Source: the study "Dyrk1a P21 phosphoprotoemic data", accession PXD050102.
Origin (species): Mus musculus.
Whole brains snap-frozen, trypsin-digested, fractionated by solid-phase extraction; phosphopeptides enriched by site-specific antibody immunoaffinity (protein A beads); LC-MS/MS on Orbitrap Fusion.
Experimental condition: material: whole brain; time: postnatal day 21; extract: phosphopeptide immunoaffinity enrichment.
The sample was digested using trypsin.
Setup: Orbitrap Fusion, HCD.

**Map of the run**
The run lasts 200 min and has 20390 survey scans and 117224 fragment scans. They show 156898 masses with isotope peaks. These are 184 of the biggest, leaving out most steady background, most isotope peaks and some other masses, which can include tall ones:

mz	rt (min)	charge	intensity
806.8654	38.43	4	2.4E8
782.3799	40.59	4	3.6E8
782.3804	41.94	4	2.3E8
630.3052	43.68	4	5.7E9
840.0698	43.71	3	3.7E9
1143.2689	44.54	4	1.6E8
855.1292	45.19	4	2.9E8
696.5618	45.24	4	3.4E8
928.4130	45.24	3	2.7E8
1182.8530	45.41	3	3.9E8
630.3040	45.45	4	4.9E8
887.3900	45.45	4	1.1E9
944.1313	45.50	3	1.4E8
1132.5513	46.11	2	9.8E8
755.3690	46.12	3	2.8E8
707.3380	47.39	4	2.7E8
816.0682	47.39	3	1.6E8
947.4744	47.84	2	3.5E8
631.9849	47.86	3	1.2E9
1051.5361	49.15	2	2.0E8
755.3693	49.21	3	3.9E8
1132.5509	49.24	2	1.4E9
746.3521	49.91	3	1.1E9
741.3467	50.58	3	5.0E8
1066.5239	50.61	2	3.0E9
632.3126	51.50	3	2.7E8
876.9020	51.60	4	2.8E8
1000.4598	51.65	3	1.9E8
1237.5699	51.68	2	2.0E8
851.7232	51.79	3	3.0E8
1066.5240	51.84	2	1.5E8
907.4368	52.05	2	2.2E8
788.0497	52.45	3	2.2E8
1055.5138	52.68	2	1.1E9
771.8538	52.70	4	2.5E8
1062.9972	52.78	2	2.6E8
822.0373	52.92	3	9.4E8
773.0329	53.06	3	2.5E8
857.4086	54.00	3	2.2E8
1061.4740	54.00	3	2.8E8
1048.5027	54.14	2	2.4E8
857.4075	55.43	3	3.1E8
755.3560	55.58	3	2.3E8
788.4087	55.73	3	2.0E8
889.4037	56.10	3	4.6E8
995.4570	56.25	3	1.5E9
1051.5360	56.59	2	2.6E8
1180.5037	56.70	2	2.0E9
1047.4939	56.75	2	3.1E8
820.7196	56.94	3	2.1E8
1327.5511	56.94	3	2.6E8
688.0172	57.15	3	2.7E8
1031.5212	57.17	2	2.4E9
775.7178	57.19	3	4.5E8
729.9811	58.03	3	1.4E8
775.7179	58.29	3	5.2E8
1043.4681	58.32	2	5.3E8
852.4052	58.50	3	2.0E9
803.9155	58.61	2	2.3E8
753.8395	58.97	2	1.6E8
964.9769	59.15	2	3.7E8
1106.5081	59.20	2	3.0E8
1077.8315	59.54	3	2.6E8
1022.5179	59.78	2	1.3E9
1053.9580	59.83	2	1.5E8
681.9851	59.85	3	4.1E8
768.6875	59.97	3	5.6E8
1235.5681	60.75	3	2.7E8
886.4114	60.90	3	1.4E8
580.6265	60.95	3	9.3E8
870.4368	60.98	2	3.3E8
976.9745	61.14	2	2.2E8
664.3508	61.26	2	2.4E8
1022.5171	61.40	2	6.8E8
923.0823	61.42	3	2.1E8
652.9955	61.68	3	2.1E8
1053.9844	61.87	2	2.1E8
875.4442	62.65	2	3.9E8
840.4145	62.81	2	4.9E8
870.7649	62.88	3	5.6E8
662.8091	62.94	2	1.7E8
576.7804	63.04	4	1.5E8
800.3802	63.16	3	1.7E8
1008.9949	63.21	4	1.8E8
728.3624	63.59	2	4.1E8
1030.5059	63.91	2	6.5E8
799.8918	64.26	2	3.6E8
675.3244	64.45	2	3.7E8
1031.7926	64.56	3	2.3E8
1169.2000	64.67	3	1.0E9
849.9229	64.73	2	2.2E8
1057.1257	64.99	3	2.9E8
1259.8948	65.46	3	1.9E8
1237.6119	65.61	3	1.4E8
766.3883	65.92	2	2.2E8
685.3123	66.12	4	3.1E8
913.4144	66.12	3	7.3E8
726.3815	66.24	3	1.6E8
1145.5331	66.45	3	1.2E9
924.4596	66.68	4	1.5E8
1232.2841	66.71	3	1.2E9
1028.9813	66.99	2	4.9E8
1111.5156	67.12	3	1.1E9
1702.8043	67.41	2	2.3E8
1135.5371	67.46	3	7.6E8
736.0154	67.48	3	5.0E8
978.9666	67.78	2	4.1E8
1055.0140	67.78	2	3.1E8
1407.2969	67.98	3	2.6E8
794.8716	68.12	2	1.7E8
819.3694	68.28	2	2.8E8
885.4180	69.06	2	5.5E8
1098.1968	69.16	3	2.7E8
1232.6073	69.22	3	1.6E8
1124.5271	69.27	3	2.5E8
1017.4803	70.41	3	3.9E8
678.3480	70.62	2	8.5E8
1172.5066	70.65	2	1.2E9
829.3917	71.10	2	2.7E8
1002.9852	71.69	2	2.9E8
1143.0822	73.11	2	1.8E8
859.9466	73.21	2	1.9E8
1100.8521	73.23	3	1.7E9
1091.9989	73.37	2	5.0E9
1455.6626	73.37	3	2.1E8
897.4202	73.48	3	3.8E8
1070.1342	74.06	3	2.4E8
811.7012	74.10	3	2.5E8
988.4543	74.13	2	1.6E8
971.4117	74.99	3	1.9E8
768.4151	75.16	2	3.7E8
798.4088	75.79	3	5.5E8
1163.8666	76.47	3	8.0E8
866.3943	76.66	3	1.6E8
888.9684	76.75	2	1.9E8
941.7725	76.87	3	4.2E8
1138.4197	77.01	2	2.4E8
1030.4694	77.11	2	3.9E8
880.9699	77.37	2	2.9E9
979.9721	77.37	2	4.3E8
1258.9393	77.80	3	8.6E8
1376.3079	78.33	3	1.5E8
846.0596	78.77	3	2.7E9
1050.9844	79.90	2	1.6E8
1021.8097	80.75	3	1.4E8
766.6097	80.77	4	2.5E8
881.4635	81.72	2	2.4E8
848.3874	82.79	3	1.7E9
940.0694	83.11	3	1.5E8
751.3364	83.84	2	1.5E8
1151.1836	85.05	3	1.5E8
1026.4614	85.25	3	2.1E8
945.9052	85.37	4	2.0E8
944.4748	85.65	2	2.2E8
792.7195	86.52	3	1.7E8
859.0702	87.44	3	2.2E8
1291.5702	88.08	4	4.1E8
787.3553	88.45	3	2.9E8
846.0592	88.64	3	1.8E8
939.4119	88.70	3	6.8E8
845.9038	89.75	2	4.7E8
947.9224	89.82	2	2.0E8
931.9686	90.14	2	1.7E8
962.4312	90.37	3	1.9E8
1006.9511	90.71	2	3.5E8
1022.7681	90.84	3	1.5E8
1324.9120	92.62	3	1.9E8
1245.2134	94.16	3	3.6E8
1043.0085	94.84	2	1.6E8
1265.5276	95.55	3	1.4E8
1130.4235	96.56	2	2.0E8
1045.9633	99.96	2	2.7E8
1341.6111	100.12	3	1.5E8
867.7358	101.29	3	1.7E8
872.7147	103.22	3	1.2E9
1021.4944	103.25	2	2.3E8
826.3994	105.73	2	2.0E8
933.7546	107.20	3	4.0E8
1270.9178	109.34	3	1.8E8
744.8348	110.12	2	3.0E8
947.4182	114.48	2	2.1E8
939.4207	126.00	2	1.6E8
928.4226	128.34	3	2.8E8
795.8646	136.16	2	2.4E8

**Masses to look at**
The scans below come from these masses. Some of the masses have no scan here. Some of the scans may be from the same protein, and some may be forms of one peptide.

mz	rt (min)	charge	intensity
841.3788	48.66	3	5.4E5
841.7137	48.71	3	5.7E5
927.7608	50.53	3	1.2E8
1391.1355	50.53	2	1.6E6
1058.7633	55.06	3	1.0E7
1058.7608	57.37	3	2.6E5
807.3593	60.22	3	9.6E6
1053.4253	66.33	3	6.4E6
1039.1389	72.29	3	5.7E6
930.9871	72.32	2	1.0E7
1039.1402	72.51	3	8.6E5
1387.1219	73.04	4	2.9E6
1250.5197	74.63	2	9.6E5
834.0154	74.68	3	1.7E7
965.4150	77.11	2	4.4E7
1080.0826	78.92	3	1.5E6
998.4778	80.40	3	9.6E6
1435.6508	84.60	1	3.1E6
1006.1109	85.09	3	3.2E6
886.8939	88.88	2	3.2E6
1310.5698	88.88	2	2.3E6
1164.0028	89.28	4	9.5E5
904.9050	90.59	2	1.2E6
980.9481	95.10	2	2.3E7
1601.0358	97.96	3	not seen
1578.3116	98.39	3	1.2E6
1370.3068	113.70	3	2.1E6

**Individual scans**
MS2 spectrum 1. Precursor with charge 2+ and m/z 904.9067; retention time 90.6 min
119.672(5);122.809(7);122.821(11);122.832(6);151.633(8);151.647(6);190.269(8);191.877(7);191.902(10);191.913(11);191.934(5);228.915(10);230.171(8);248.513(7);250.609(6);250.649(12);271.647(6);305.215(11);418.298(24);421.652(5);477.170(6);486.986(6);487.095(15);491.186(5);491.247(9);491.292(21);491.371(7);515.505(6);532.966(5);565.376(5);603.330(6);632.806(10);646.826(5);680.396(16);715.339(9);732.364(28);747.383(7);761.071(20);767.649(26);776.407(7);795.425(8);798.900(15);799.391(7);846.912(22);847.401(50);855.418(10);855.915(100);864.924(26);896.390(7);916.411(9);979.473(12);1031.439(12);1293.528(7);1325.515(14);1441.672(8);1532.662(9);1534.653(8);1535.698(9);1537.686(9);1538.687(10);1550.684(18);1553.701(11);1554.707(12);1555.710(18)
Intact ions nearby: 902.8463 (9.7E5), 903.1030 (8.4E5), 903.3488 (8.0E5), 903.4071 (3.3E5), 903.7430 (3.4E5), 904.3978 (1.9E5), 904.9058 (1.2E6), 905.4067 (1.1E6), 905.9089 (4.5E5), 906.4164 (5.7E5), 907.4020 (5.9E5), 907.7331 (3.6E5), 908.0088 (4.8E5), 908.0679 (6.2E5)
Peptide: [TMTpro]-LFDDS[Phospho]DERGTVGN
Estimated confidence: very high, 99%
Runners-up: none
From: 17S U2 SnRNP complex component HTATSF1 (Htatsf1, Q8BGC0)
Peak identities:
305.22	intact tag
418.30	b(1)
565.38	b(2)
603.33	y(6)
632.81	b(8)-98^2
680.40	b(3)
715.34	y(7)-17
732.36	y(7)
795.43	b(4)
847.40	y(8)
855.92	precursor-98^2
896.39	precursor-17^2
916.41	y(9)-98
979.47	b(6)-98
1031.44	y(10)-98
1293.53	y(12)-98

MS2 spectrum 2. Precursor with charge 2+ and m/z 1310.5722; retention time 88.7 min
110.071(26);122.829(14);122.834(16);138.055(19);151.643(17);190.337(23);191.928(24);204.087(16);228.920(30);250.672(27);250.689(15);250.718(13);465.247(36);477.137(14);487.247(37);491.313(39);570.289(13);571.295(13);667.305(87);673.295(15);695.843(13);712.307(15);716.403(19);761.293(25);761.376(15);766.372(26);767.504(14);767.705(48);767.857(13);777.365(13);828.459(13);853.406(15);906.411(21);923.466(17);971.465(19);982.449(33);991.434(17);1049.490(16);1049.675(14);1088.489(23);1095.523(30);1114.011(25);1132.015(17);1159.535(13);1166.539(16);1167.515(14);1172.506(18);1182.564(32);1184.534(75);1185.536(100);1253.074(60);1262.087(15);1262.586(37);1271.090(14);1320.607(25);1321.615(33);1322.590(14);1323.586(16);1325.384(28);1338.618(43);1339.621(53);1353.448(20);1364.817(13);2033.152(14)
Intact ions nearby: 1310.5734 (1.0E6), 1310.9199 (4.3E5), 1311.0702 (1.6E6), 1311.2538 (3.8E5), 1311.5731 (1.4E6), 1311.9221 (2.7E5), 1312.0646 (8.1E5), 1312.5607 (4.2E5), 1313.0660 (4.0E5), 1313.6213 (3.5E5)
Peptide: [TMTpro]-C[Carbamidomethyl]SDVSELSSS[Phospho]PPGPYHQEPY
Estimated confidence: moderate, 65%
Runners-up: [TMTpro]-C[Carbamidomethyl]SDVSELSS[Phospho]SPPGPYHQEPY (very low, 20%)
Localization is not certain.
From: 5'-AMP-activated protein kinase subunit beta-1 (Prkab1, Q9R078)
Peak identities for the leading candidate:
110.07	immonium H
465.25	b(1)
667.31	b(3)
673.30	y(5)
766.37	b(4)
853.41	b(5)
982.45	b(6)
1095.52	b(7)
1167.52	y(10)-17
1182.56	b(8)
1184.53	y(10)
1185.54	y(10) iso1
1338.62	b(10)-98
1339.62	b(10)-98 iso1

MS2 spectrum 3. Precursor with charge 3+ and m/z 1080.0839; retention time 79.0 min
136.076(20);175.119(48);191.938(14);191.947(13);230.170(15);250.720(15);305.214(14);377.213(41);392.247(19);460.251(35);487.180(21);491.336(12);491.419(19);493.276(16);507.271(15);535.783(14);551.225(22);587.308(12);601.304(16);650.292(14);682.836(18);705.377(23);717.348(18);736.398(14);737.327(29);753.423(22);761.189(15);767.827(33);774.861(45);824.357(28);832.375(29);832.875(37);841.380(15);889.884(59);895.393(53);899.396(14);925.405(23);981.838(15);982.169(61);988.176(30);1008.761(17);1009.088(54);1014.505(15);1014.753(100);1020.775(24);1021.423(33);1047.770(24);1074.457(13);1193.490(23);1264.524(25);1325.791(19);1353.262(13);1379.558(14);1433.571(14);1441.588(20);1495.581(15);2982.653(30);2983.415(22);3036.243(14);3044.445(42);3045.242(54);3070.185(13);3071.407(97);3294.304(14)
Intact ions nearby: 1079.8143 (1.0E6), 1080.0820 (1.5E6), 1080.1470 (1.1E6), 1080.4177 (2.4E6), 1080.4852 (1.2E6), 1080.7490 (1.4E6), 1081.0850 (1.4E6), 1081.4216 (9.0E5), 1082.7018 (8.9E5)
Peptide: [TMTpro]-RYEPYGMYS[Phospho]DDDANS[Phospho]DASSVC[Carbamidomethyl]SER
Estimated confidence: very high, 99%
Runners-up: none
From: CLIP-associating protein 1 (Clasp1, Q80TV8)
Peak identities:
136.08	immonium Y
175.12	y(1)
305.21	intact tag
377.21	b(3)^2
507.27	b(5)^2
535.78	b(6)^2
551.23	y(4)
601.30	b(7)^2
650.29	y(5)
682.84	b(8)^2
717.35	b(9)-98^2
736.40	b(3)-17
737.33	y(6)
753.42	b(3)
774.86	b(10)-98^2
824.36	y(7)
832.38	b(11)-98^2
832.88	b(11)-98^2 iso1
889.88	b(12)-98^2
895.39	y(8)
925.41	b(13)-98^2
1193.49	y(11)-98
1264.52	y(12)-98
1379.56	y(13)-98

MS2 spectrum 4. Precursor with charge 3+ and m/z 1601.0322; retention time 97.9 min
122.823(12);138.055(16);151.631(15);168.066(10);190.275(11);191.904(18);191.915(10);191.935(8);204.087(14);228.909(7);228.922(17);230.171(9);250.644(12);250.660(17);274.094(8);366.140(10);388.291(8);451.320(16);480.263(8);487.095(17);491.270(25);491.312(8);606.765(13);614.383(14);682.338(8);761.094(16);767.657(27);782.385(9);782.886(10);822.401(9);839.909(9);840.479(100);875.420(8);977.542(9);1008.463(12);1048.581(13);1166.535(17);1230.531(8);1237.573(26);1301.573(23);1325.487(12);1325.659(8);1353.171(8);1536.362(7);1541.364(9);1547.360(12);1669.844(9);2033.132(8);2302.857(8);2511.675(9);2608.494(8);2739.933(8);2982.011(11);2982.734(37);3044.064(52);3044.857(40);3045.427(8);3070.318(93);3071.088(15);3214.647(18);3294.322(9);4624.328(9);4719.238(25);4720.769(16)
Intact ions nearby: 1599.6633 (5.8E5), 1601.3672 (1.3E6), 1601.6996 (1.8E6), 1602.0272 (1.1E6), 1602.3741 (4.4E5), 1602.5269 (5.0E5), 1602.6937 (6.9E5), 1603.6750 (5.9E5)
Peptide: [TMTpro]-SM[Oxidation]M[Oxidation]EAGESAAPAS[Phospho]ILEDDNEEEIESADQEEEAHPEYK[TMTpro]
Estimated confidence: low, 50%
Runners-up: [TMTpro]-SM[Oxidation]M[Oxidation]EAGESAAPASILEDDNEEEIES[Phospho]ADQEEEAHPEYK[TMTpro] (low, 40%)
Localization is not certain.
From: 1-phosphatidylinositol 4,5-bisphosphate phosphodiesterase (Plcb4, Q91UZ1)
Peak identities for the leading candidate:
451.32	y(1)
480.26	y(5)-18^2
614.38	y(2)
782.39	y(10)^2
782.89	y(10)^2 iso1
822.40	b(5)-64
839.91	y(11)^2
840.48	y(4)
875.42	y(12)^2
977.54	y(5)
1008.46	b(7)-64
1048.58	y(6)
1166.54	b(9)-64
1230.53	b(9)
1237.57	b(10)-64
1301.57	b(10)

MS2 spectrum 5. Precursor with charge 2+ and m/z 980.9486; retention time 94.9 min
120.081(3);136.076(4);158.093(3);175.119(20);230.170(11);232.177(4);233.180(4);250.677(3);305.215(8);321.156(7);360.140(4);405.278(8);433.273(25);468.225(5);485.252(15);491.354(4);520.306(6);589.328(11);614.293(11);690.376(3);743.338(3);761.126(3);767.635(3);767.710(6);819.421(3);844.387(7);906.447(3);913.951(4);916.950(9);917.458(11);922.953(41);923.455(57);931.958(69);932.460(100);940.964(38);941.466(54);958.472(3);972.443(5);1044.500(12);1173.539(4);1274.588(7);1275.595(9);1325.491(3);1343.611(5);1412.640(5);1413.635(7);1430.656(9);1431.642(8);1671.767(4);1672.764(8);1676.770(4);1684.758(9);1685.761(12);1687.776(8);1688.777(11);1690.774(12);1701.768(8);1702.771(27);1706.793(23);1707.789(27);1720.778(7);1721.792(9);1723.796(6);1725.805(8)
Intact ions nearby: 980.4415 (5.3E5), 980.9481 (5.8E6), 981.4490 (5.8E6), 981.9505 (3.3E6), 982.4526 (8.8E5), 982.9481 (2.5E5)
Peptide: [TMTpro]-QSS[Phospho]TESITEEFYR
Estimated confidence: high, 95%
Runners-up: none
From: A-kinase anchor protein SPHKAP (Sphkap, Q6NSW3)
Peak identities:
120.08	immonium F
136.08	immonium Y
158.09	y(1)-17
175.12	y(1)
305.22	intact tag
321.16	y(2)-17
360.14	int. TEE
405.28	a(1)
433.27	b(1)
468.23	y(3)-17
485.25	y(3)
520.31	b(2)
589.33	b(3)-98
614.29	y(4)
690.38	b(4)-98
743.34	y(5)
819.42	b(5)-98
844.39	y(6)
906.45	b(6)-98
931.96	precursor-98^2
932.46	precursor-98^2 iso1
972.44	precursor-17^2
1044.50	y(8)
1173.54	y(9)
1274.59	y(10)
1275.60	y(10) iso1
1343.61	y(11)-98
1430.66	y(12)-98
1688.78	b(12)-98

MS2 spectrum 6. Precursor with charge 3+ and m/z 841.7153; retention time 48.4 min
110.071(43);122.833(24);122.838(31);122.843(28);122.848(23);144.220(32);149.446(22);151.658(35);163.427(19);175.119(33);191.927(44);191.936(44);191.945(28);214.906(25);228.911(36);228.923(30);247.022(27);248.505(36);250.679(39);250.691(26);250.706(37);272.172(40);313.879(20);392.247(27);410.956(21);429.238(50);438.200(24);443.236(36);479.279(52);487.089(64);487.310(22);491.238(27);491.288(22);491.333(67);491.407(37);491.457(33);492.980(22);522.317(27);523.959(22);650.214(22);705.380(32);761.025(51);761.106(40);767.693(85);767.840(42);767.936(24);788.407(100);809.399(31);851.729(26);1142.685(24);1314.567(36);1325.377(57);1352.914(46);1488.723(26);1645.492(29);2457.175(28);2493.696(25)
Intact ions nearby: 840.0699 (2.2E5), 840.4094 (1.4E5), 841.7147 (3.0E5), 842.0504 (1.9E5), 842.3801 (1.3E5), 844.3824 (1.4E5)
Peptide: [TMTpro]-SSPET[Phospho]PPQDSTC[Carbamidomethyl]VDDIHPR via the M+1 peak
Estimated confidence: high, 90%
Runners-up: none
From: Phosphatidylinositide phosphatase SAC2 (Inpp5f, Q8CDA1)
Peak identities:
110.07	immonium H
175.12	y(1)
272.17	y(2)
392.25	b(1)
479.28	b(2)
522.32	y(4)
705.38	b(4)
788.41	b(5)-98
1314.57	y(11)

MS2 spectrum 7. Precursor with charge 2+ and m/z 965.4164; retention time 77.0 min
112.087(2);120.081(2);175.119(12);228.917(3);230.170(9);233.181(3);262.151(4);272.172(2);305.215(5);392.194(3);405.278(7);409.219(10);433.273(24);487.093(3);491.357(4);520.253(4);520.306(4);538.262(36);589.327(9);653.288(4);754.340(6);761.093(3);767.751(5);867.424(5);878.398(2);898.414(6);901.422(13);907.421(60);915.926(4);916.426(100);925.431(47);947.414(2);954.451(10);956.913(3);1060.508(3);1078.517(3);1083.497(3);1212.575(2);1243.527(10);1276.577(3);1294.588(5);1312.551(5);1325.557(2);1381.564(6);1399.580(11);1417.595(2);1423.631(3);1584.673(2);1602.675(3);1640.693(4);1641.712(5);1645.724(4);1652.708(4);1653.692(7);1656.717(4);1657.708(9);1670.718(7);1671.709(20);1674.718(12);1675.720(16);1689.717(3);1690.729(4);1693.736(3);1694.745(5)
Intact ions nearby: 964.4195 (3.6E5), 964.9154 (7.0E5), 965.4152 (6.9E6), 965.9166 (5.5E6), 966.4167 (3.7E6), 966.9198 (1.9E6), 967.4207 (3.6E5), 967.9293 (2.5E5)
Peptide: [TMTpro]-QSS[Phospho]C[Carbamidomethyl]ESITDEFSR
Estimated confidence: very high, 99%
Runners-up: none
From: A-kinase anchor protein SPHKAP (Sphkap, Q6NSW3)
Peak identities:
112.09	immonium R-17
120.08	immonium F
175.12	y(1)
262.15	y(2)
305.22	intact tag
392.19	y(3)-17
405.28	a(1)
409.22	y(3)
433.27	b(1)
520.25	y(4)-18
520.31	b(2)
538.26	y(4)
589.33	b(3)-98
653.29	y(5)
754.34	y(6)
867.42	y(7)
878.40	b(5)-98
916.43	precursor-98^2
954.45	y(8)
1078.52	b(7)-98
1083.50	y(9)
1243.53	y(10)
1294.59	b(9)-98
1312.55	y(11)-98
1399.58	y(12)-98
1423.63	b(10)-98

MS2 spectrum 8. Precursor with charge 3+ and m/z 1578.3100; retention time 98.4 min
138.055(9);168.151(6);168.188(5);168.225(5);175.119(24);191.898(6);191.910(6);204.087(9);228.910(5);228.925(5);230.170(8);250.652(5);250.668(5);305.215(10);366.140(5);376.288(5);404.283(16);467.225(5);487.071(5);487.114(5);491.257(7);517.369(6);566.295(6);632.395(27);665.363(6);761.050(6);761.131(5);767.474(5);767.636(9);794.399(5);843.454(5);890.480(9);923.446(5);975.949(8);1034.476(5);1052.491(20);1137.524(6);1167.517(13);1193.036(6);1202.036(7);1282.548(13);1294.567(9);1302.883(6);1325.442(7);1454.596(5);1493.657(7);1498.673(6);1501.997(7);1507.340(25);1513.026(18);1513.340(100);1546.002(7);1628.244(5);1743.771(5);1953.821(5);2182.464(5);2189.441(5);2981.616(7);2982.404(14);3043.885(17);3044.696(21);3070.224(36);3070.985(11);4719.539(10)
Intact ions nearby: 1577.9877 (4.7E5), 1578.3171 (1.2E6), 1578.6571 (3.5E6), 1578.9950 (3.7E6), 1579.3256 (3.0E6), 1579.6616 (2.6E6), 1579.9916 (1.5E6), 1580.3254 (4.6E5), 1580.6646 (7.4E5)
Peptide: [TMTpro]-VLDEEGS[Phospho]EREFEEDS[Phospho]DEK[TMTpro]EEEGDDDEEEVVYER
Estimated confidence: high, 90%
Runners-up: none
From: 17S U2 SnRNP complex component HTATSF1 (Htatsf1, Q8BGC0)
Peak identities:
175.12	y(1)
305.22	intact tag
376.29	a(1)
404.28	b(1)
467.23	y(3)
517.37	b(2)
566.30	y(4)
632.40	b(3)
665.36	y(5)
794.40	y(6)
890.48	b(5)
923.45	y(7)
975.95	b(14)-98^2
1034.48	y(8)-18
1052.49	y(8)
1137.52	y(16)^2
1167.52	y(9)
1193.04	y(17)-18^2
1202.04	y(17)^2
1282.55	y(10)
1454.60	y(12)

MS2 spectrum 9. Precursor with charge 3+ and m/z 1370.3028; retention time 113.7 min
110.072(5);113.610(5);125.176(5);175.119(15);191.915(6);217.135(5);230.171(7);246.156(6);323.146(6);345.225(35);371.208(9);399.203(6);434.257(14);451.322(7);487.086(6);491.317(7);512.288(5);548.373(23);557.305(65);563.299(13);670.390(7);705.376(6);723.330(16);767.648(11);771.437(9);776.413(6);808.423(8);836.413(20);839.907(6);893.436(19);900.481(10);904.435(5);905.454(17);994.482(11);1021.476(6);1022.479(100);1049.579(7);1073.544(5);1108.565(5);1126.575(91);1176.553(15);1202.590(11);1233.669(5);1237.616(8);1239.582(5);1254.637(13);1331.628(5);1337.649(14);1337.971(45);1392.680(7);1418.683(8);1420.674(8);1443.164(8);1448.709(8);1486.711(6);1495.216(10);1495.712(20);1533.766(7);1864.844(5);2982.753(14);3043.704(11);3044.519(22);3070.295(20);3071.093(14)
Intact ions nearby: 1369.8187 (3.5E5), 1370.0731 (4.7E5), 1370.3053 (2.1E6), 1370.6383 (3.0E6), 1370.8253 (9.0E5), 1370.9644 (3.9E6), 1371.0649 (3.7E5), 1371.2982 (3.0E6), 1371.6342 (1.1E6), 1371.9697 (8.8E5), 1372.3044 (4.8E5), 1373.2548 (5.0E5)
Peptide: [TMTpro]-EEC[Carbamidomethyl]IGEPGPFLSQS[Phospho]GSLEETEGHQPEETIPDVAR
Estimated confidence: very low, 35%
Runners-up: [TMTpro]-EEC[Carbamidomethyl]IGEPGPFLSQSGS[Phospho]LEETEGHQPEETIPDVAR (very low, 35%); [TMTpro]-EEC[Carbamidomethyl]IGEPGPFLS[Phospho]QSGSLEETEGHQPEETIPDVAR (very low, 25%)
Localization is not certain.
From: A-kinase anchor protein SPHKAP (Sphkap, Q6NSW3)
Peak identities for the leading candidate:
110.07	immonium H
175.12	y(1)
246.16	y(2)
323.15	int. GHQ
345.23	y(3)
399.20	int. PGPF
434.26	b(1)
512.29	int. PGPFL
557.31	y(5)
563.30	b(2)
670.39	y(6)
723.33	b(3)
771.44	y(7)
808.42	a(4)
836.41	b(4)
839.91	y(15)^2
893.44	b(5)
900.48	y(8)
904.44	y(16)^2
994.48	a(6)
1022.48	b(6)
1108.57	y(10)-18
1126.58	y(10)
1176.55	b(8)
1237.62	y(11)-17
1239.58	y(23)-98^2
1254.64	y(11)
1392.68	a(10)
1420.67	b(10)
1443.16	b(24)-98^2
1448.71	y(13)
1495.22	y(28)-98^2
1495.71	y(28)-98^2 iso1
1533.77	b(11)

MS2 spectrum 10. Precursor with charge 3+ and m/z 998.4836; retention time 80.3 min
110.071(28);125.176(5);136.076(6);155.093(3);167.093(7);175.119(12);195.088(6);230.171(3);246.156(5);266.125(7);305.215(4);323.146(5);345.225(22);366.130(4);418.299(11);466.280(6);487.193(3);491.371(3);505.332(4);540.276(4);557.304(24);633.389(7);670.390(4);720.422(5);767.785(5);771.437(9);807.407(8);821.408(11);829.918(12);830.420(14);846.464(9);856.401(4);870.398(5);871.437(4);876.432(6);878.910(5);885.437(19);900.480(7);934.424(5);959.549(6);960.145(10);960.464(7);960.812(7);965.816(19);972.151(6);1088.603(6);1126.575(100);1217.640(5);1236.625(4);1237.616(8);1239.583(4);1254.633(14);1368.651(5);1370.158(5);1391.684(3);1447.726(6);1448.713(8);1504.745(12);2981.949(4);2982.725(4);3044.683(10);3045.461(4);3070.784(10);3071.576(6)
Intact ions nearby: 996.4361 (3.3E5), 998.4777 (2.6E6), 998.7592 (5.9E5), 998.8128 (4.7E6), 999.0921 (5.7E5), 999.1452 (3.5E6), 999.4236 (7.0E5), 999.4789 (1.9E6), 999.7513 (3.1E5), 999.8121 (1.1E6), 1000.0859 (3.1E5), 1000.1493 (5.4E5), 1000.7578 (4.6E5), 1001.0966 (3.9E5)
Peptide: [TMTpro]-LSQSGS[Phospho]LEETEGHQPEETIPDVAR
Estimated confidence: high, 95%
Runners-up: none
From: A-kinase anchor protein SPHKAP (Sphkap, Q6NSW3)
Peak identities:
110.07	immonium H
167.09	int. GH-28
175.12	y(1)
195.09	int. GH
246.16	y(2)
266.13	int. HQ
305.22	intact tag
323.15	int. GHQ
345.23	y(3)
418.30	b(1)
505.33	b(2)
540.28	y(5)-17
557.30	y(5)
633.39	b(3)
670.39	y(6)
720.42	b(4)
771.44	y(7)
821.41	b(13)-98^2
846.46	b(6)-98
870.40	b(13)^2
885.44	b(14)-98^2
900.48	y(8)
934.42	b(14)^2
959.55	b(7)-98
965.82	precursor-98^3
1126.58	y(10)
1217.64	b(9)-98
1236.63	y(11)-18
1237.62	y(11)-17
1239.58	y(23)-98^2
1254.63	y(11)
1391.68	y(12)
1447.73	b(11)-98
1448.71	y(13)
1504.75	b(12)-98

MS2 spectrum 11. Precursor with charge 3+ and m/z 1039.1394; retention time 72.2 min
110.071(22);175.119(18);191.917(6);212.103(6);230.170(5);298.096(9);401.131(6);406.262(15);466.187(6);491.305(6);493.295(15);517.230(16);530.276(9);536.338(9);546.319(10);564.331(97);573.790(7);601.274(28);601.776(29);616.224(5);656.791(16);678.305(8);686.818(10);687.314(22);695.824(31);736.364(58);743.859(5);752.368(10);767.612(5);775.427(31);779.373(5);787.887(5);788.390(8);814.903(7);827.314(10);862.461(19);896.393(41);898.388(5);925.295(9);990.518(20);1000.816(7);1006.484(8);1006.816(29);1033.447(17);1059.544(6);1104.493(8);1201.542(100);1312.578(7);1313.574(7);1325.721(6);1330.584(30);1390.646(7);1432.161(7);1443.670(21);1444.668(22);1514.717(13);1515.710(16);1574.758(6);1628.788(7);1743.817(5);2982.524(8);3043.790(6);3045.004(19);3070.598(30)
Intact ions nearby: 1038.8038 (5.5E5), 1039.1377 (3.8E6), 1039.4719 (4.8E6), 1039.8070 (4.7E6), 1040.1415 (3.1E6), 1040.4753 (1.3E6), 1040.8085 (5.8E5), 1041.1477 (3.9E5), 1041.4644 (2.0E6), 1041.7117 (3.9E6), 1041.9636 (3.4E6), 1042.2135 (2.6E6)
Peptide: [TMTpro]-TSAPNSQS[Phospho]SEDLAIEPAHC[Carbamidomethyl]PSTFER
Estimated confidence: high, 85%
Runners-up: [TMTpro]-TSAPNSQSS[Phospho]EDLAIEPAHC[Carbamidomethyl]PSTFER (very low, 10%)
Localization is not certain.
From: von Willebrand factor A domain-containing protein 5B1 (Vwa5b1, A9Z1V5)
Peak identities for the leading candidate:
110.07	immonium H
175.12	y(1)
212.10	int. PN
298.10	int. HC[Carbamidomethyl]
406.26	b(1)
466.19	int. PAHC[Carbamidomethyl]
493.30	b(2)
517.23	y(8)^2
536.34	a(3)
546.32	b(3)-18
564.33	b(3)
601.27	y(10)^2
601.78	y(10)^2 iso1
656.79	y(11)-18^2
736.36	y(6)
775.43	b(5)
862.46	b(6)
896.39	y(7)
990.52	b(7)
1006.48	precursor-98^3
1033.45	y(8)
1059.54	b(8)-98
1104.49	y(9)
1201.54	y(10)
1312.58	y(11)-18
1313.57	y(11)-18 iso1
1330.58	y(11)
1390.65	b(11)-98
1443.67	y(12)
1444.67	y(12) iso1
1514.72	y(13)
1515.71	y(13) iso1
1574.76	b(13)-98

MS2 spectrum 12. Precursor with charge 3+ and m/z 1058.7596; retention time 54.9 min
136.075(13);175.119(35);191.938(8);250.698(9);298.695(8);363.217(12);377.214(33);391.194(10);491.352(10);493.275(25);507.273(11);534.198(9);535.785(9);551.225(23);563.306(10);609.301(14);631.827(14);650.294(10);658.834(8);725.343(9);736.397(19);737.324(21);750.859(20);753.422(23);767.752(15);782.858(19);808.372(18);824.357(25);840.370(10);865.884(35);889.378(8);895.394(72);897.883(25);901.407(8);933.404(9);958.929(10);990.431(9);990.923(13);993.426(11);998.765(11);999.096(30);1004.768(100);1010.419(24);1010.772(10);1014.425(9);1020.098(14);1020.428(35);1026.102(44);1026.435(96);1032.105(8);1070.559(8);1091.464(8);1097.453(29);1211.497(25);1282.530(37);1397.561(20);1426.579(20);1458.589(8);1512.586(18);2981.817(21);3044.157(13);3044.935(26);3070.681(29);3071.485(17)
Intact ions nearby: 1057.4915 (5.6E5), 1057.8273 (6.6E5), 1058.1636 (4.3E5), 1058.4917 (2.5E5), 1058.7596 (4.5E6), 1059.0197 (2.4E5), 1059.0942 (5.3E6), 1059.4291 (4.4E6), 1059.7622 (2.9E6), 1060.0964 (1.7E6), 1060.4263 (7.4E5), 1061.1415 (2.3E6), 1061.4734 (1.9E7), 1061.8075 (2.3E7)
Relative to scan 3, the neutral mass is about 63.97 Da lighter. Recurring here: that scan's b(5)^2, b(6)^2, y(1), y(4), y(5), y(6), y(7) and y(8).
Peptide: [TMTpro]-RYEPYGM[Oxidation]YS[Phospho]DDDANSDASSVC[Carbamidomethyl]SER
Estimated confidence: very high, 99%
Runners-up: none
From: CLIP-associating protein 1 (Clasp1, Q80TV8)
Peak identities:
136.08	immonium Y
175.12	y(1)
377.21	b(3)^2
391.19	y(3)
507.27	b(5)^2
534.20	y(4)-17
535.79	b(6)^2
551.23	y(4)
609.30	b(7)^2
650.29	y(5)
725.34	b(9)-98^2
736.40	b(3)-17
737.32	y(6)
753.42	b(3)
782.86	b(10)-98^2
824.36	y(7)
840.37	b(11)-98^2
895.39	y(8)
897.88	b(12)-98^2
933.40	b(13)-98^2
990.43	b(14)-98^2
1010.42	y(9)
1026.10	precursor-98^3
1026.44	precursor-98^3 iso1
1070.56	b(6)
1091.46	b(16)-98^2
1097.45	y(10)
1211.50	y(11)
1282.53	y(12)
1397.56	y(13)
1512.59	y(14)

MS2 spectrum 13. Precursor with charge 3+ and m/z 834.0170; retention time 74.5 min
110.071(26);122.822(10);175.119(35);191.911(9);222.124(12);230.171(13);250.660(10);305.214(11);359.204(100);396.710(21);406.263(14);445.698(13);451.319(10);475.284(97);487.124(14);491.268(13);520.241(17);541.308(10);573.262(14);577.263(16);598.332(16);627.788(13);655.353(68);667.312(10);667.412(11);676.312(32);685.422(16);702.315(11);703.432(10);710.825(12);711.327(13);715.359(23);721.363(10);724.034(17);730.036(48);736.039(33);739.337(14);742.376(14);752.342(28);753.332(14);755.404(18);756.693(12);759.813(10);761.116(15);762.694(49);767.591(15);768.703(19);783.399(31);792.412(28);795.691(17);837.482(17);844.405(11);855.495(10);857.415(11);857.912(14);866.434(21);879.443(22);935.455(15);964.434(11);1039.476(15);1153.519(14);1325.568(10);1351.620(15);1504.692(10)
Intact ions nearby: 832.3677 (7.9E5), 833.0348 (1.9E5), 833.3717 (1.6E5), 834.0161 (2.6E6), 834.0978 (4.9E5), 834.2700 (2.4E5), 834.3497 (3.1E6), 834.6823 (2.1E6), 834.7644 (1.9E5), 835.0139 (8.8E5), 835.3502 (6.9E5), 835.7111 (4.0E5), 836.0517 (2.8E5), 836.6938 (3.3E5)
Peptide: [TMTpro]-TS[Phospho]PLTS[Phospho]PTNC[Carbamidomethyl]SHGGLS[Phospho]PSR
Estimated confidence: very high, 98%
Runners-up: none
From: CLIP-associating protein 1 (Clasp1, Q80TV8)
Peak identities:
110.07	immonium H
175.12	y(1)
305.21	intact tag
359.20	y(3)
396.71	y(8)-98^2
406.26	b(1)
445.70	y(8)^2
475.28	b(2)-98
520.24	y(10)-98^2
541.31	y(5)-98
573.26	b(2)
577.26	y(11)-98^2
598.33	y(6)-98
627.79	y(12)-98^2
655.35	y(7)-98
676.31	y(13)-98^2
685.42	b(4)-98
753.33	y(7)
755.40	a(4)
759.81	y(14)-98^2
783.40	b(4)
792.41	y(8)-98
866.43	b(5)-18
879.44	y(9)-98
1039.48	y(10)-98
1153.52	y(11)-98
1351.62	y(13)-98

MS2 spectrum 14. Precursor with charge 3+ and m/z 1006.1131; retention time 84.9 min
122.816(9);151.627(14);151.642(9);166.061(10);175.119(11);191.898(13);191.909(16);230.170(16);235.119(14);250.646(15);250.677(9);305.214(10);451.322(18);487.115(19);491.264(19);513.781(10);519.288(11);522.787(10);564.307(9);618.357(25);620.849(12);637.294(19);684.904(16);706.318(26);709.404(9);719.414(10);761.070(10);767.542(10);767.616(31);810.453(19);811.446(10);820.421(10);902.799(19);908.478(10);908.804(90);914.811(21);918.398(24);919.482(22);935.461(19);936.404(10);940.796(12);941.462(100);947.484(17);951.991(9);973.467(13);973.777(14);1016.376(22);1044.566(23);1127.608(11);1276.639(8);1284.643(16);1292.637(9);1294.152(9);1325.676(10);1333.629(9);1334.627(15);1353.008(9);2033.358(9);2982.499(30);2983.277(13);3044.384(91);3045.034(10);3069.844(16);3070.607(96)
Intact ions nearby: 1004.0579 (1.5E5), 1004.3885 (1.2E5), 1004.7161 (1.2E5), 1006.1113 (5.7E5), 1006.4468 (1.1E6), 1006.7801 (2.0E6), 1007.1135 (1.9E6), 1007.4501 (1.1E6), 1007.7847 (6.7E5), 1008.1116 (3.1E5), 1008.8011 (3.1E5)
Peptide: [TMTpro]-GC[Carbamidomethyl]DS[Phospho]PDPDTSYVLT[Phospho]PHTEEK[TMTpro]
Estimated confidence: high, 90%
Runners-up: none
From: Isoform 3 of Myocyte-specific enhancer factor 2A (Mef2a, Q60929-3)
Peak identities:
305.21	intact tag
451.32	y(1)
513.78	y(6)-18^2
522.79	y(6)^2
564.31	y(7)-98^2
620.85	y(8)-98^2
637.29	b(3)
706.32	b(4)-98
709.40	y(3)
810.45	y(4)
918.40	b(6)-98
951.99	y(14)-98^2
1016.38	b(6)
1044.57	y(6)
1127.61	y(7)-98

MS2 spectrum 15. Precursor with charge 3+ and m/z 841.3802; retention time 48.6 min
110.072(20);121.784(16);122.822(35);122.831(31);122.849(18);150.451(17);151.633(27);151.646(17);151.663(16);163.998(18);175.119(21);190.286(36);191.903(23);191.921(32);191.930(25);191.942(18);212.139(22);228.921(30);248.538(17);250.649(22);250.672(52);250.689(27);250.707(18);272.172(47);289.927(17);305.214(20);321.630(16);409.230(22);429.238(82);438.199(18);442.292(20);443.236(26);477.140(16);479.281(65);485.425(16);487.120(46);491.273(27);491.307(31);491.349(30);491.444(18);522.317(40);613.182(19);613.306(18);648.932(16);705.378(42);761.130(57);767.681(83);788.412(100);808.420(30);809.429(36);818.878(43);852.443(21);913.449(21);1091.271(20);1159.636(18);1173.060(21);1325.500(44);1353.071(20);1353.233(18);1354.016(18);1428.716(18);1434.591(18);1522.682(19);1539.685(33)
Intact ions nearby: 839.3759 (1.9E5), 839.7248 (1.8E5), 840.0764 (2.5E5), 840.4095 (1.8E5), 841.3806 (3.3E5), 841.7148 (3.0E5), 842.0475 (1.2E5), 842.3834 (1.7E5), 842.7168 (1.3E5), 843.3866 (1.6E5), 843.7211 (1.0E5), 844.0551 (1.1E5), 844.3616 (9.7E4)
Peptide: [TMTpro]-SSPET[Phospho]PPQDSTC[Carbamidomethyl]VDDIHPR
Estimated confidence: high, 90%
Runners-up: none
From: Phosphatidylinositide phosphatase SAC2 (Inpp5f, Q8CDA1)
Peak identities:
110.07	immonium H
175.12	y(1)
272.17	y(2)
305.21	intact tag
409.23	y(3)
438.20	int. PPQD
479.28	b(2)
522.32	y(4)
705.38	b(4)
788.41	b(5)-98
818.88	y(14)^2
1522.68	y(13)-17
1539.69	y(13)

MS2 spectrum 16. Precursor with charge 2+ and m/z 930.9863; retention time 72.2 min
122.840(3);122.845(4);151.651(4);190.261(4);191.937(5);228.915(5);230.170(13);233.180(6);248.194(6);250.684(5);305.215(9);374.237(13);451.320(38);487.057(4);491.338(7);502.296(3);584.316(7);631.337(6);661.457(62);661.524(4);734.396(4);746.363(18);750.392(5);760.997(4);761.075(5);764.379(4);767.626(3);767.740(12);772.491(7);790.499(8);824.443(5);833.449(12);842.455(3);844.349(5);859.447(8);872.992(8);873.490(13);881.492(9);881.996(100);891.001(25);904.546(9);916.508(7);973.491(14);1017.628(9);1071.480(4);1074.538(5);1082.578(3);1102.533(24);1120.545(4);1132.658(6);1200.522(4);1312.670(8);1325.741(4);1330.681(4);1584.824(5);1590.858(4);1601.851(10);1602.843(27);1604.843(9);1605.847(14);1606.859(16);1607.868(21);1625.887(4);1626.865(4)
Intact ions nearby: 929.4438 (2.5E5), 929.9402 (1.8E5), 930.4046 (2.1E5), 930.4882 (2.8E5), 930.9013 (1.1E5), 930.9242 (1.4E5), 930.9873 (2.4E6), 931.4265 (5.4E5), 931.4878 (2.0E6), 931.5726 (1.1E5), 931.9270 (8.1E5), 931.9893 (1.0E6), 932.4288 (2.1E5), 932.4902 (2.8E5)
Peptide: [TMTpro]-S[Phospho]QEDLNEPIK[TMTpro]
Estimated confidence: very high, 99%
Runners-up: none
From: CLIP-associating protein 1 (Clasp1, Q80TV8)
Peak identities:
305.22	intact tag
451.32	y(1)
502.30	b(2)-98
631.34	b(3)-98
661.46	y(3)
746.36	b(4)-98
772.49	y(4)-18
790.50	y(4)
844.35	b(4)
859.45	b(5)-98
882.00	precursor-98^2
904.55	y(5)
973.49	b(6)-98
1017.63	y(6)
1071.48	b(6)
1102.53	b(7)-98
1132.66	y(7)
1200.52	b(7)
1312.67	b(9)-98

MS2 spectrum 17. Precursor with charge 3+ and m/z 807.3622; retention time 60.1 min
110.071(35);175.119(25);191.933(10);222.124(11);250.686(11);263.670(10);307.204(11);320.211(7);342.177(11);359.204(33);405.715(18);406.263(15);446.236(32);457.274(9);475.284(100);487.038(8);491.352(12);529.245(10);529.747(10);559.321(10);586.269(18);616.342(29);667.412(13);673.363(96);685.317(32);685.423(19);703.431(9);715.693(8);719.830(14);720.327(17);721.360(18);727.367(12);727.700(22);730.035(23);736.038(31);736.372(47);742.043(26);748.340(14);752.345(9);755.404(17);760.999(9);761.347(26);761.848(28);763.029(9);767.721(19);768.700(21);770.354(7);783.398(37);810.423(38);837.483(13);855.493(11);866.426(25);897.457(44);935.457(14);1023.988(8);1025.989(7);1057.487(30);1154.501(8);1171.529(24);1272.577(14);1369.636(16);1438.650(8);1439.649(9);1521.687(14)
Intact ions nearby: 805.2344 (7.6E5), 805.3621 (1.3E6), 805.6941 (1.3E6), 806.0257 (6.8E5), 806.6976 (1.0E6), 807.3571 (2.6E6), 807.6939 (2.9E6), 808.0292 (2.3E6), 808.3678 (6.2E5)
Against scan 13, this peptide measures about 79.96 Da lighter. The peaks in common include scan 13's b(1), b(4), y(1) and y(3). Shifted by that mass, divided by the ion's charge: scan 13's y(7) to 673.36, y(8)^2 to 405.72.
Peptide: [TMTpro]-TS[Phospho]PLTS[Phospho]PTNC[Carbamidomethyl]SHGGLSPSR
Estimated confidence: very high, 98%
Runners-up: none
From: CLIP-associating protein 1 (Clasp1, Q80TV8)
Peak identities:
110.07	immonium H
175.12	y(1)
342.18	y(3)-17
359.20	y(3)
405.72	y(8)^2
406.26	b(1)
446.24	y(4)
475.28	b(2)-98
529.25	y(10)^2
529.75	y(10)^2 iso1
559.32	y(5)
586.27	y(11)^2
616.34	y(6)
673.36	y(7)
685.32	y(13)^2
685.42	b(4)-98
719.83	y(14)-98^2
720.33	y(14)-98^2 iso1
755.40	a(4)
770.35	y(15)-98^2
783.40	b(4)
810.42	y(8)
897.46	y(9)
1057.49	y(10)
1154.50	y(11)-17
1171.53	y(11)
1272.58	y(12)
1369.64	y(13)
1438.65	y(14)-98
1439.65	y(14)-98 iso1

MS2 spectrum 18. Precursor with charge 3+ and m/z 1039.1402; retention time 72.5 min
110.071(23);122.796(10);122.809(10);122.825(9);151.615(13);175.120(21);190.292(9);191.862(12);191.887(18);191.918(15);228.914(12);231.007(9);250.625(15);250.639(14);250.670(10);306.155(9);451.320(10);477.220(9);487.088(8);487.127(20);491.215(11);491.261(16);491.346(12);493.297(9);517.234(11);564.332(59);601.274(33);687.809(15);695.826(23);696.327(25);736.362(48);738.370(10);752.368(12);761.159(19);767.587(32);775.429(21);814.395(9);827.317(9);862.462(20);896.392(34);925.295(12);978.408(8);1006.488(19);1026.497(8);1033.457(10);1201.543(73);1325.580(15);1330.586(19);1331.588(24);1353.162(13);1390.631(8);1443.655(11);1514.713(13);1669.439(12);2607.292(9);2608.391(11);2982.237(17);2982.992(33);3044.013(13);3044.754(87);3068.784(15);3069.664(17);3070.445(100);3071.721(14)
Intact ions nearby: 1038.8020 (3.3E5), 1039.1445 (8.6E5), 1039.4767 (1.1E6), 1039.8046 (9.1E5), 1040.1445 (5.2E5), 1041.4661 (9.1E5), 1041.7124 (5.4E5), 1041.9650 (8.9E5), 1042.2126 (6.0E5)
The same precursor as scan 11 and at about the same time. Shared peaks include that scan's y(7), y(8), y(8)^2, y(10), y(10)^2, y(11), y(12) and y(13).
Peptide: [TMTpro]-TSAPNSQS[Phospho]SEDLAIEPAHC[Carbamidomethyl]PSTFER
Estimated confidence: low, 55%
Runners-up: [TMTpro]-TSAPNSQSS[Phospho]EDLAIEPAHC[Carbamidomethyl]PSTFER (low, 40%)
Localization is not certain.
From: von Willebrand factor A domain-containing protein 5B1 (Vwa5b1, A9Z1V5)
Peak identities for the leading candidate:
110.07	immonium H
175.12	y(1)
306.16	int. PAH
493.30	b(2)
517.23	y(8)^2
564.33	b(3)
601.27	y(10)^2
736.36	y(6)
775.43	b(5)
814.40	y(14)^2
862.46	b(6)
896.39	y(7)
1006.49	precursor-98^3
1033.46	y(8)
1201.54	y(10)
1330.59	y(11)
1331.59	y(11) iso1
1390.63	b(11)-98
1443.66	y(12)
1514.71	y(13)

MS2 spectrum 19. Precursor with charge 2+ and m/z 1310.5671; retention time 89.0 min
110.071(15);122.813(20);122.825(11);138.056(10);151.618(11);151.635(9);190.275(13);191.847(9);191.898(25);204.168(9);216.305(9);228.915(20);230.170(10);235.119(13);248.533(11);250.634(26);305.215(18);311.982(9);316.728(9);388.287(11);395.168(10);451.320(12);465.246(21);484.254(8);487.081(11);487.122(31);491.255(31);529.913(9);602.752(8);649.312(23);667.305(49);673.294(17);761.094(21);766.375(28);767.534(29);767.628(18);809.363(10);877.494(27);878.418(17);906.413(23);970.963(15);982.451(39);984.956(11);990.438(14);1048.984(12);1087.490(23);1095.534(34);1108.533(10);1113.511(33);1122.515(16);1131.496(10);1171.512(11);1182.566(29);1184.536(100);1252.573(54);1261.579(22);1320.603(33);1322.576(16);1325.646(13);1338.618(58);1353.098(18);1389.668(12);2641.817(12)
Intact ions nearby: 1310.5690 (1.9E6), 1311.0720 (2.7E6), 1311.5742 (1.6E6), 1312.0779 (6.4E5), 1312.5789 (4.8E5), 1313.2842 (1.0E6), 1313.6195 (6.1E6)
Peptide: [TMTpro]-C[Carbamidomethyl]SDVSELSSS[Phospho]PPGPYHQEPY
Estimated confidence: high, 85%
Runners-up: [TMTpro]-C[Carbamidomethyl]SDVSELSS[Phospho]SPPGPYHQEPY (very low, 10%)
Localization is not certain.
From: 5'-AMP-activated protein kinase subunit beta-1 (Prkab1, Q9R078)
Peak identities for the leading candidate:
110.07	immonium H
305.22	intact tag
395.17	int. HQE
465.25	b(1)
649.31	int. PPGPYH
667.31	b(3)
673.29	y(5)
766.38	b(4)
982.45	b(6)
990.44	y(8)
1087.49	y(9)
1095.53	b(7)
1122.52	b(18)-98^2
1171.51	b(18)^2
1182.57	b(8)
1184.54	y(10)
1261.58	precursor-98^2
1338.62	b(10)-98

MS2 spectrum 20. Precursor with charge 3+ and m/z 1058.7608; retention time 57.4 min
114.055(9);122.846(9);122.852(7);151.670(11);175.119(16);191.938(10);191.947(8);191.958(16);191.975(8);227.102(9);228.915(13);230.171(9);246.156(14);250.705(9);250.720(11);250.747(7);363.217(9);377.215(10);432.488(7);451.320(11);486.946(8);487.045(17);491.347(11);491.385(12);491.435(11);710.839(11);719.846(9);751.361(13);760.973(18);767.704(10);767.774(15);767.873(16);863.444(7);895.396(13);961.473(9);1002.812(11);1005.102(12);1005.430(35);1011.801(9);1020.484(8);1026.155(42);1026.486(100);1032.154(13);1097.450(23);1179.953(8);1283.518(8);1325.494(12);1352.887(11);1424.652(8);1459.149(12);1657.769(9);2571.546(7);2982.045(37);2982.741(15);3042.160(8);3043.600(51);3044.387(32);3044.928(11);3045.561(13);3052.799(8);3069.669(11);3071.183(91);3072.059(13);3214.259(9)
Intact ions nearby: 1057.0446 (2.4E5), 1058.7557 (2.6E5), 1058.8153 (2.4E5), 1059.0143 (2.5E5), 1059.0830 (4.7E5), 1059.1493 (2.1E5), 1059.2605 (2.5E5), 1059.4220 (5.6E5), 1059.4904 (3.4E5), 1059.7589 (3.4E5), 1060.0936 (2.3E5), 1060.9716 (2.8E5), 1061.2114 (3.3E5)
Peptide: [TMTpro]-RYEPY[Phospho]GM[Oxidation]YSDDDANSDASSVC[Carbamidomethyl]SER
Estimated confidence: very low, 30%
Runners-up: [TMTpro]-RYEPYGM[Oxidation]Y[Phospho]SDDDANSDASSVC[Carbamidomethyl]SER (very low, 20%); [TMTpro]-RYEPYGM[Oxidation]YS[Phospho]DDDANSDASSVC[Carbamidomethyl]SER (very low, 10%)
Localization is not certain.
From: CLIP-associating protein 1 (Clasp1, Q80TV8), if the peptide is right
Peak identities for the leading candidate:
175.12	y(1)
377.22	b(3)^2
895.40	y(8)
1097.45	y(10)

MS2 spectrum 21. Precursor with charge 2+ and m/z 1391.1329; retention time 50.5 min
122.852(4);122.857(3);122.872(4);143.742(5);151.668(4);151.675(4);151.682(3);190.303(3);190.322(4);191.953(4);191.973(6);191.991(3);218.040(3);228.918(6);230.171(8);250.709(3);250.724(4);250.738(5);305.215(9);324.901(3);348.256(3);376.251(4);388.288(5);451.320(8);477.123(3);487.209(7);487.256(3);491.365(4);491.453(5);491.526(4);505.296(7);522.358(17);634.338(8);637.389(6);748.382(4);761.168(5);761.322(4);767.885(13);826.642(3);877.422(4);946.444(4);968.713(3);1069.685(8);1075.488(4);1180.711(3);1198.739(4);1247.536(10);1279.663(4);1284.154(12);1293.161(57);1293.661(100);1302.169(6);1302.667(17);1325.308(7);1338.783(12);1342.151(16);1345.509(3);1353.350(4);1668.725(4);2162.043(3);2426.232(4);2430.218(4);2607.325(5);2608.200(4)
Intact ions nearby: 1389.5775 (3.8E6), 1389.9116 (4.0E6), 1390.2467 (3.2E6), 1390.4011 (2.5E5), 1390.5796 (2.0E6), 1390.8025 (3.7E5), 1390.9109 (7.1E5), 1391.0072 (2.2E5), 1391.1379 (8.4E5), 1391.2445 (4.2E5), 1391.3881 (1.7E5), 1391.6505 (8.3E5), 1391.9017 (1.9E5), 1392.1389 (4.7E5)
Peptide: [TMTpro]-AEEGGES[Phospho]EGDAS[Phospho]EK[TMTpro]DAK[TMTpro]
Estimated confidence: very high, 99%
Runners-up: none
From: 17S U2 SnRNP complex component HTATSF1 (Htatsf1, Q8BGC0)
Peak identities:
305.22	intact tag
348.26	a(1)
376.25	b(1)
451.32	y(1)
505.30	b(2)
522.36	y(2)
634.34	b(3)
637.39	y(3)
748.38	b(5)
767.89	y(8)-17^2
877.42	b(6)
946.44	b(7)-98
1069.69	y(4)
1075.49	b(8)-98
1180.71	y(5)-18
1198.74	y(5)
1247.54	b(10)-98
1338.78	y(7)-98
1342.15	precursor-98^2
1345.51	b(10)

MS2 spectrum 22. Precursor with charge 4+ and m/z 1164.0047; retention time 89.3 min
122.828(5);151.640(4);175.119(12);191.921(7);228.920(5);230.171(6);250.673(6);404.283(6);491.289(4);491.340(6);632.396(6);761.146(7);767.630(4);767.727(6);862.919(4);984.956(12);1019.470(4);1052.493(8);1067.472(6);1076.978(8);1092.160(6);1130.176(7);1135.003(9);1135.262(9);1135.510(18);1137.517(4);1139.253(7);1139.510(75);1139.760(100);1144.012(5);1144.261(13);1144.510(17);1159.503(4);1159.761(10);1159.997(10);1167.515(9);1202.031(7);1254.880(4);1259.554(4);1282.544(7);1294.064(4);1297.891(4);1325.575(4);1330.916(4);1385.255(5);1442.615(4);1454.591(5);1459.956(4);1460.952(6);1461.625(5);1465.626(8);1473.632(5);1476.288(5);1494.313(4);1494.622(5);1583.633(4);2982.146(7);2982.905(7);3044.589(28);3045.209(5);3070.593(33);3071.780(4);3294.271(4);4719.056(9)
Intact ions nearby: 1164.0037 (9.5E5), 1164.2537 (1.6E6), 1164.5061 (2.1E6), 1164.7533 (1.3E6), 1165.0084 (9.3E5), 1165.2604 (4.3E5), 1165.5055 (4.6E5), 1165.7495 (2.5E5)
Against scan 8, this peptide measures about 79.92 Da lighter. The peaks in common include that scan's b(3), y(1), y(8), y(9), y(10), y(12), y(16)^2 and y(17)^2.
Peptide: [TMTpro]-VLDEEGSEREFEEDS[Phospho]DEK[TMTpro]EEEGDDDEEEVVYER
Estimated confidence: high, 90%
Runners-up: none
From: 17S U2 SnRNP complex component HTATSF1 (Htatsf1, Q8BGC0)
Peak identities:
175.12	y(1)
404.28	b(1)
632.40	b(3)
862.92	b(12)^2
984.96	b(14)^2
1019.47	b(15)-98^2
1052.49	y(8)
1076.98	b(16)-98^2
1137.52	y(16)^2
1139.51	precursor-98^4
1139.76	precursor-98^4 iso1
1159.50	precursor-18^4
1159.76	precursor-18^4 iso1
1167.52	y(9)
1202.03	y(17)^2
1259.55	y(18)^2
1282.54	y(10)
1294.06	y(19)-98^2
1454.59	y(12)
1583.63	y(13)

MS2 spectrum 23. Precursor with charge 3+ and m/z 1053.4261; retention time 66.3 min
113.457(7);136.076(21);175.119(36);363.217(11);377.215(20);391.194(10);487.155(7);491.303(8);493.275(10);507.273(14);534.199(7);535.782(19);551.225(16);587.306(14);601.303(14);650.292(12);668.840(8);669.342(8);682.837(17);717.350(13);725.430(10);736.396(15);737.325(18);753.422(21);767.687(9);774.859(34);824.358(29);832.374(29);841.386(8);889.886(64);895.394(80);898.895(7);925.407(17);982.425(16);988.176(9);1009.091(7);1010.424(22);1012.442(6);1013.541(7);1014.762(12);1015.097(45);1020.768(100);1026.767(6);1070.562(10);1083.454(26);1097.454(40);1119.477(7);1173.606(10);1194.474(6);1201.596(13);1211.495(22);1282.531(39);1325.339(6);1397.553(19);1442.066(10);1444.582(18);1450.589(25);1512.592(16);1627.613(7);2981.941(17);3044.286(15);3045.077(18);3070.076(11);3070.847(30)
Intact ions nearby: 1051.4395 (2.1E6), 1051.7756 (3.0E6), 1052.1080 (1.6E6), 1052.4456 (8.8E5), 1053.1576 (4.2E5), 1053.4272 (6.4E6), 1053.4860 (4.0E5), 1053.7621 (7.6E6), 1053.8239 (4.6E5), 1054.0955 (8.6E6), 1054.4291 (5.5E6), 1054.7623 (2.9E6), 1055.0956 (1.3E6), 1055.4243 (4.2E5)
Compared with scan 3, the neutral mass is about 79.97 Da lighter. Shared peaks include scan 3's b(7)^2, b(8)^2, y(1), y(4), y(5), y(6), y(7) and y(8).
Peptide: [TMTpro]-RYEPYGMYS[Phospho]DDDANSDASSVC[Carbamidomethyl]SER
Estimated confidence: very high, 99%
Runners-up: none
From: CLIP-associating protein 1 (Clasp1, Q80TV8)
Peak identities:
136.08	immonium Y
175.12	y(1)
377.22	b(3)^2
391.19	y(3)
507.27	b(5)^2
534.20	y(4)-17
535.78	b(6)^2
551.23	y(4)
601.30	b(7)^2
650.29	y(5)
682.84	b(8)^2
717.35	b(9)-98^2
725.43	a(3)
736.40	b(3)-17
737.33	y(6)
753.42	b(3)
774.86	b(10)-98^2
824.36	y(7)
832.37	b(11)-98^2
889.89	b(12)-98^2
895.39	y(8)
925.41	b(13)-98^2
982.43	b(14)-98^2
1010.42	y(9)
1013.54	b(5)
1020.77	precursor-98^3
1070.56	b(6)
1083.45	b(16)-98^2
1097.45	y(10)
1173.61	a(7)
1194.47	y(11)-17
1201.60	b(7)
1211.50	y(11)
1282.53	y(12)
1397.55	y(13)
1512.59	y(14)
1627.61	y(15)

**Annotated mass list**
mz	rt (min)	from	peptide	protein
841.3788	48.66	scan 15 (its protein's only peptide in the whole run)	[TMTpro]-SSPET[Phospho]PPQDSTC[Carbamidomethyl]VDDIHPR	Inpp5f (rests on one peptide)
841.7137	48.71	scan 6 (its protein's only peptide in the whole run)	[TMTpro]-SSPET[Phospho]PPQDSTC[Carbamidomethyl]VDDIHPR via the M+1 peak	Inpp5f (rests on one peptide)
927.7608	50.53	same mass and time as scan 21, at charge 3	[TMTpro]-AEEGGES[Phospho]EGDAS[Phospho]EK[TMTpro]DAK[TMTpro]	Htatsf1
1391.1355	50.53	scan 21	[TMTpro]-AEEGGES[Phospho]EGDAS[Phospho]EK[TMTpro]DAK[TMTpro]	Htatsf1
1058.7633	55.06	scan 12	[TMTpro]-RYEPYGM[Oxidation]YS[Phospho]DDDANSDASSVC[Carbamidomethyl]SER	Clasp1
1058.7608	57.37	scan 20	[TMTpro]-RYEPY[Phospho]GM[Oxidation]YSDDDANSDASSVC[Carbamidomethyl]SER (only a guess)	Clasp1, if the peptide is right
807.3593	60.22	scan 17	[TMTpro]-TS[Phospho]PLTS[Phospho]PTNC[Carbamidomethyl]SHGGLSPSR	Clasp1
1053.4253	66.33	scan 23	[TMTpro]-RYEPYGMYS[Phospho]DDDANSDASSVC[Carbamidomethyl]SER	Clasp1
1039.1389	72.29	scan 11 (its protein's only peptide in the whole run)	[TMTpro]-TSAPNSQS[Phospho]SEDLAIEPAHC[Carbamidomethyl]PSTFER (site uncertain)	Vwa5b1 (rests on one peptide)
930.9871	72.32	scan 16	[TMTpro]-S[Phospho]QEDLNEPIK[TMTpro]	Clasp1
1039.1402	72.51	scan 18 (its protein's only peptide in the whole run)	[TMTpro]-TSAPNSQS[Phospho]SEDLAIEPAHC[Carbamidomethyl]PSTFER (site uncertain)	Vwa5b1 (rests on one peptide)
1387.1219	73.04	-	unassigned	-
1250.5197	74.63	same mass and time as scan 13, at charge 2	[TMTpro]-TS[Phospho]PLTS[Phospho]PTNC[Carbamidomethyl]SHGGLS[Phospho]PSR	Clasp1
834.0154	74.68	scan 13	[TMTpro]-TS[Phospho]PLTS[Phospho]PTNC[Carbamidomethyl]SHGGLS[Phospho]PSR	Clasp1
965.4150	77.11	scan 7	[TMTpro]-QSS[Phospho]C[Carbamidomethyl]ESITDEFSR	Sphkap
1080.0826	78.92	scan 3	[TMTpro]-RYEPYGMYS[Phospho]DDDANS[Phospho]DASSVC[Carbamidomethyl]SER	Clasp1
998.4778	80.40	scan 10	[TMTpro]-LSQSGS[Phospho]LEETEGHQPEETIPDVAR	Sphkap
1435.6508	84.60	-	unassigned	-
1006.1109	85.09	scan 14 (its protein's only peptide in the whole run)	[TMTpro]-GC[Carbamidomethyl]DS[Phospho]PDPDTSYVLT[Phospho]PHTEEK[TMTpro]	Mef2a (rests on one peptide)
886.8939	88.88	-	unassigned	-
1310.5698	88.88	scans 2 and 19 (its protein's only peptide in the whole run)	[TMTpro]-C[Carbamidomethyl]SDVSELSSS[Phospho]PPGPYHQEPY (site uncertain)	Prkab1 (rests on one peptide)
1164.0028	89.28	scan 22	[TMTpro]-VLDEEGSEREFEEDS[Phospho]DEK[TMTpro]EEEGDDDEEEVVYER	Htatsf1
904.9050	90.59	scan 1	[TMTpro]-LFDDS[Phospho]DERGTVGN	Htatsf1
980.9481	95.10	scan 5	[TMTpro]-QSS[Phospho]TESITEEFYR	Sphkap
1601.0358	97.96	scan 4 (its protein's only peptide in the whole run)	[TMTpro]-SM[Oxidation]M[Oxidation]EAGESAAPAS[Phospho]ILEDDNEEEIESADQEEEAHPEYK[TMTpro] (site uncertain)	Plcb4 (rests on one peptide)
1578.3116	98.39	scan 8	[TMTpro]-VLDEEGS[Phospho]EREFEEDS[Phospho]DEK[TMTpro]EEEGDDDEEEVVYER	Htatsf1
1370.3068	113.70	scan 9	[TMTpro]-EEC[Carbamidomethyl]IGEPGPFLSQS[Phospho]GSLEETEGHQPEETIPDVAR (site uncertain)	Sphkap

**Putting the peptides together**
- Scans 1, 8, 21 and 22: 3 peptides of 17S U2 SnRNP complex component HTATSF1 (Htatsf1, Q8BGC0). These scans cover residues 435-451, 607-639 and 720-732 of its 757 residues.
- Scans 3, 12, 13, 16, 17 and 23: 3 peptides of CLIP-associating protein 1 (Clasp1, Q80TV8). These scans cover residues 812-835, 1105-1123 and 1193-1202 of its 1535 residues. Scan 20 may belong here too.
- Scans 5, 7, 9 and 10: 4 peptides of A-kinase anchor protein SPHKAP (Sphkap, Q6NSW3). These scans cover residues 1104-1116, 1169-1181 and 1424-1457 of its 1687 residues.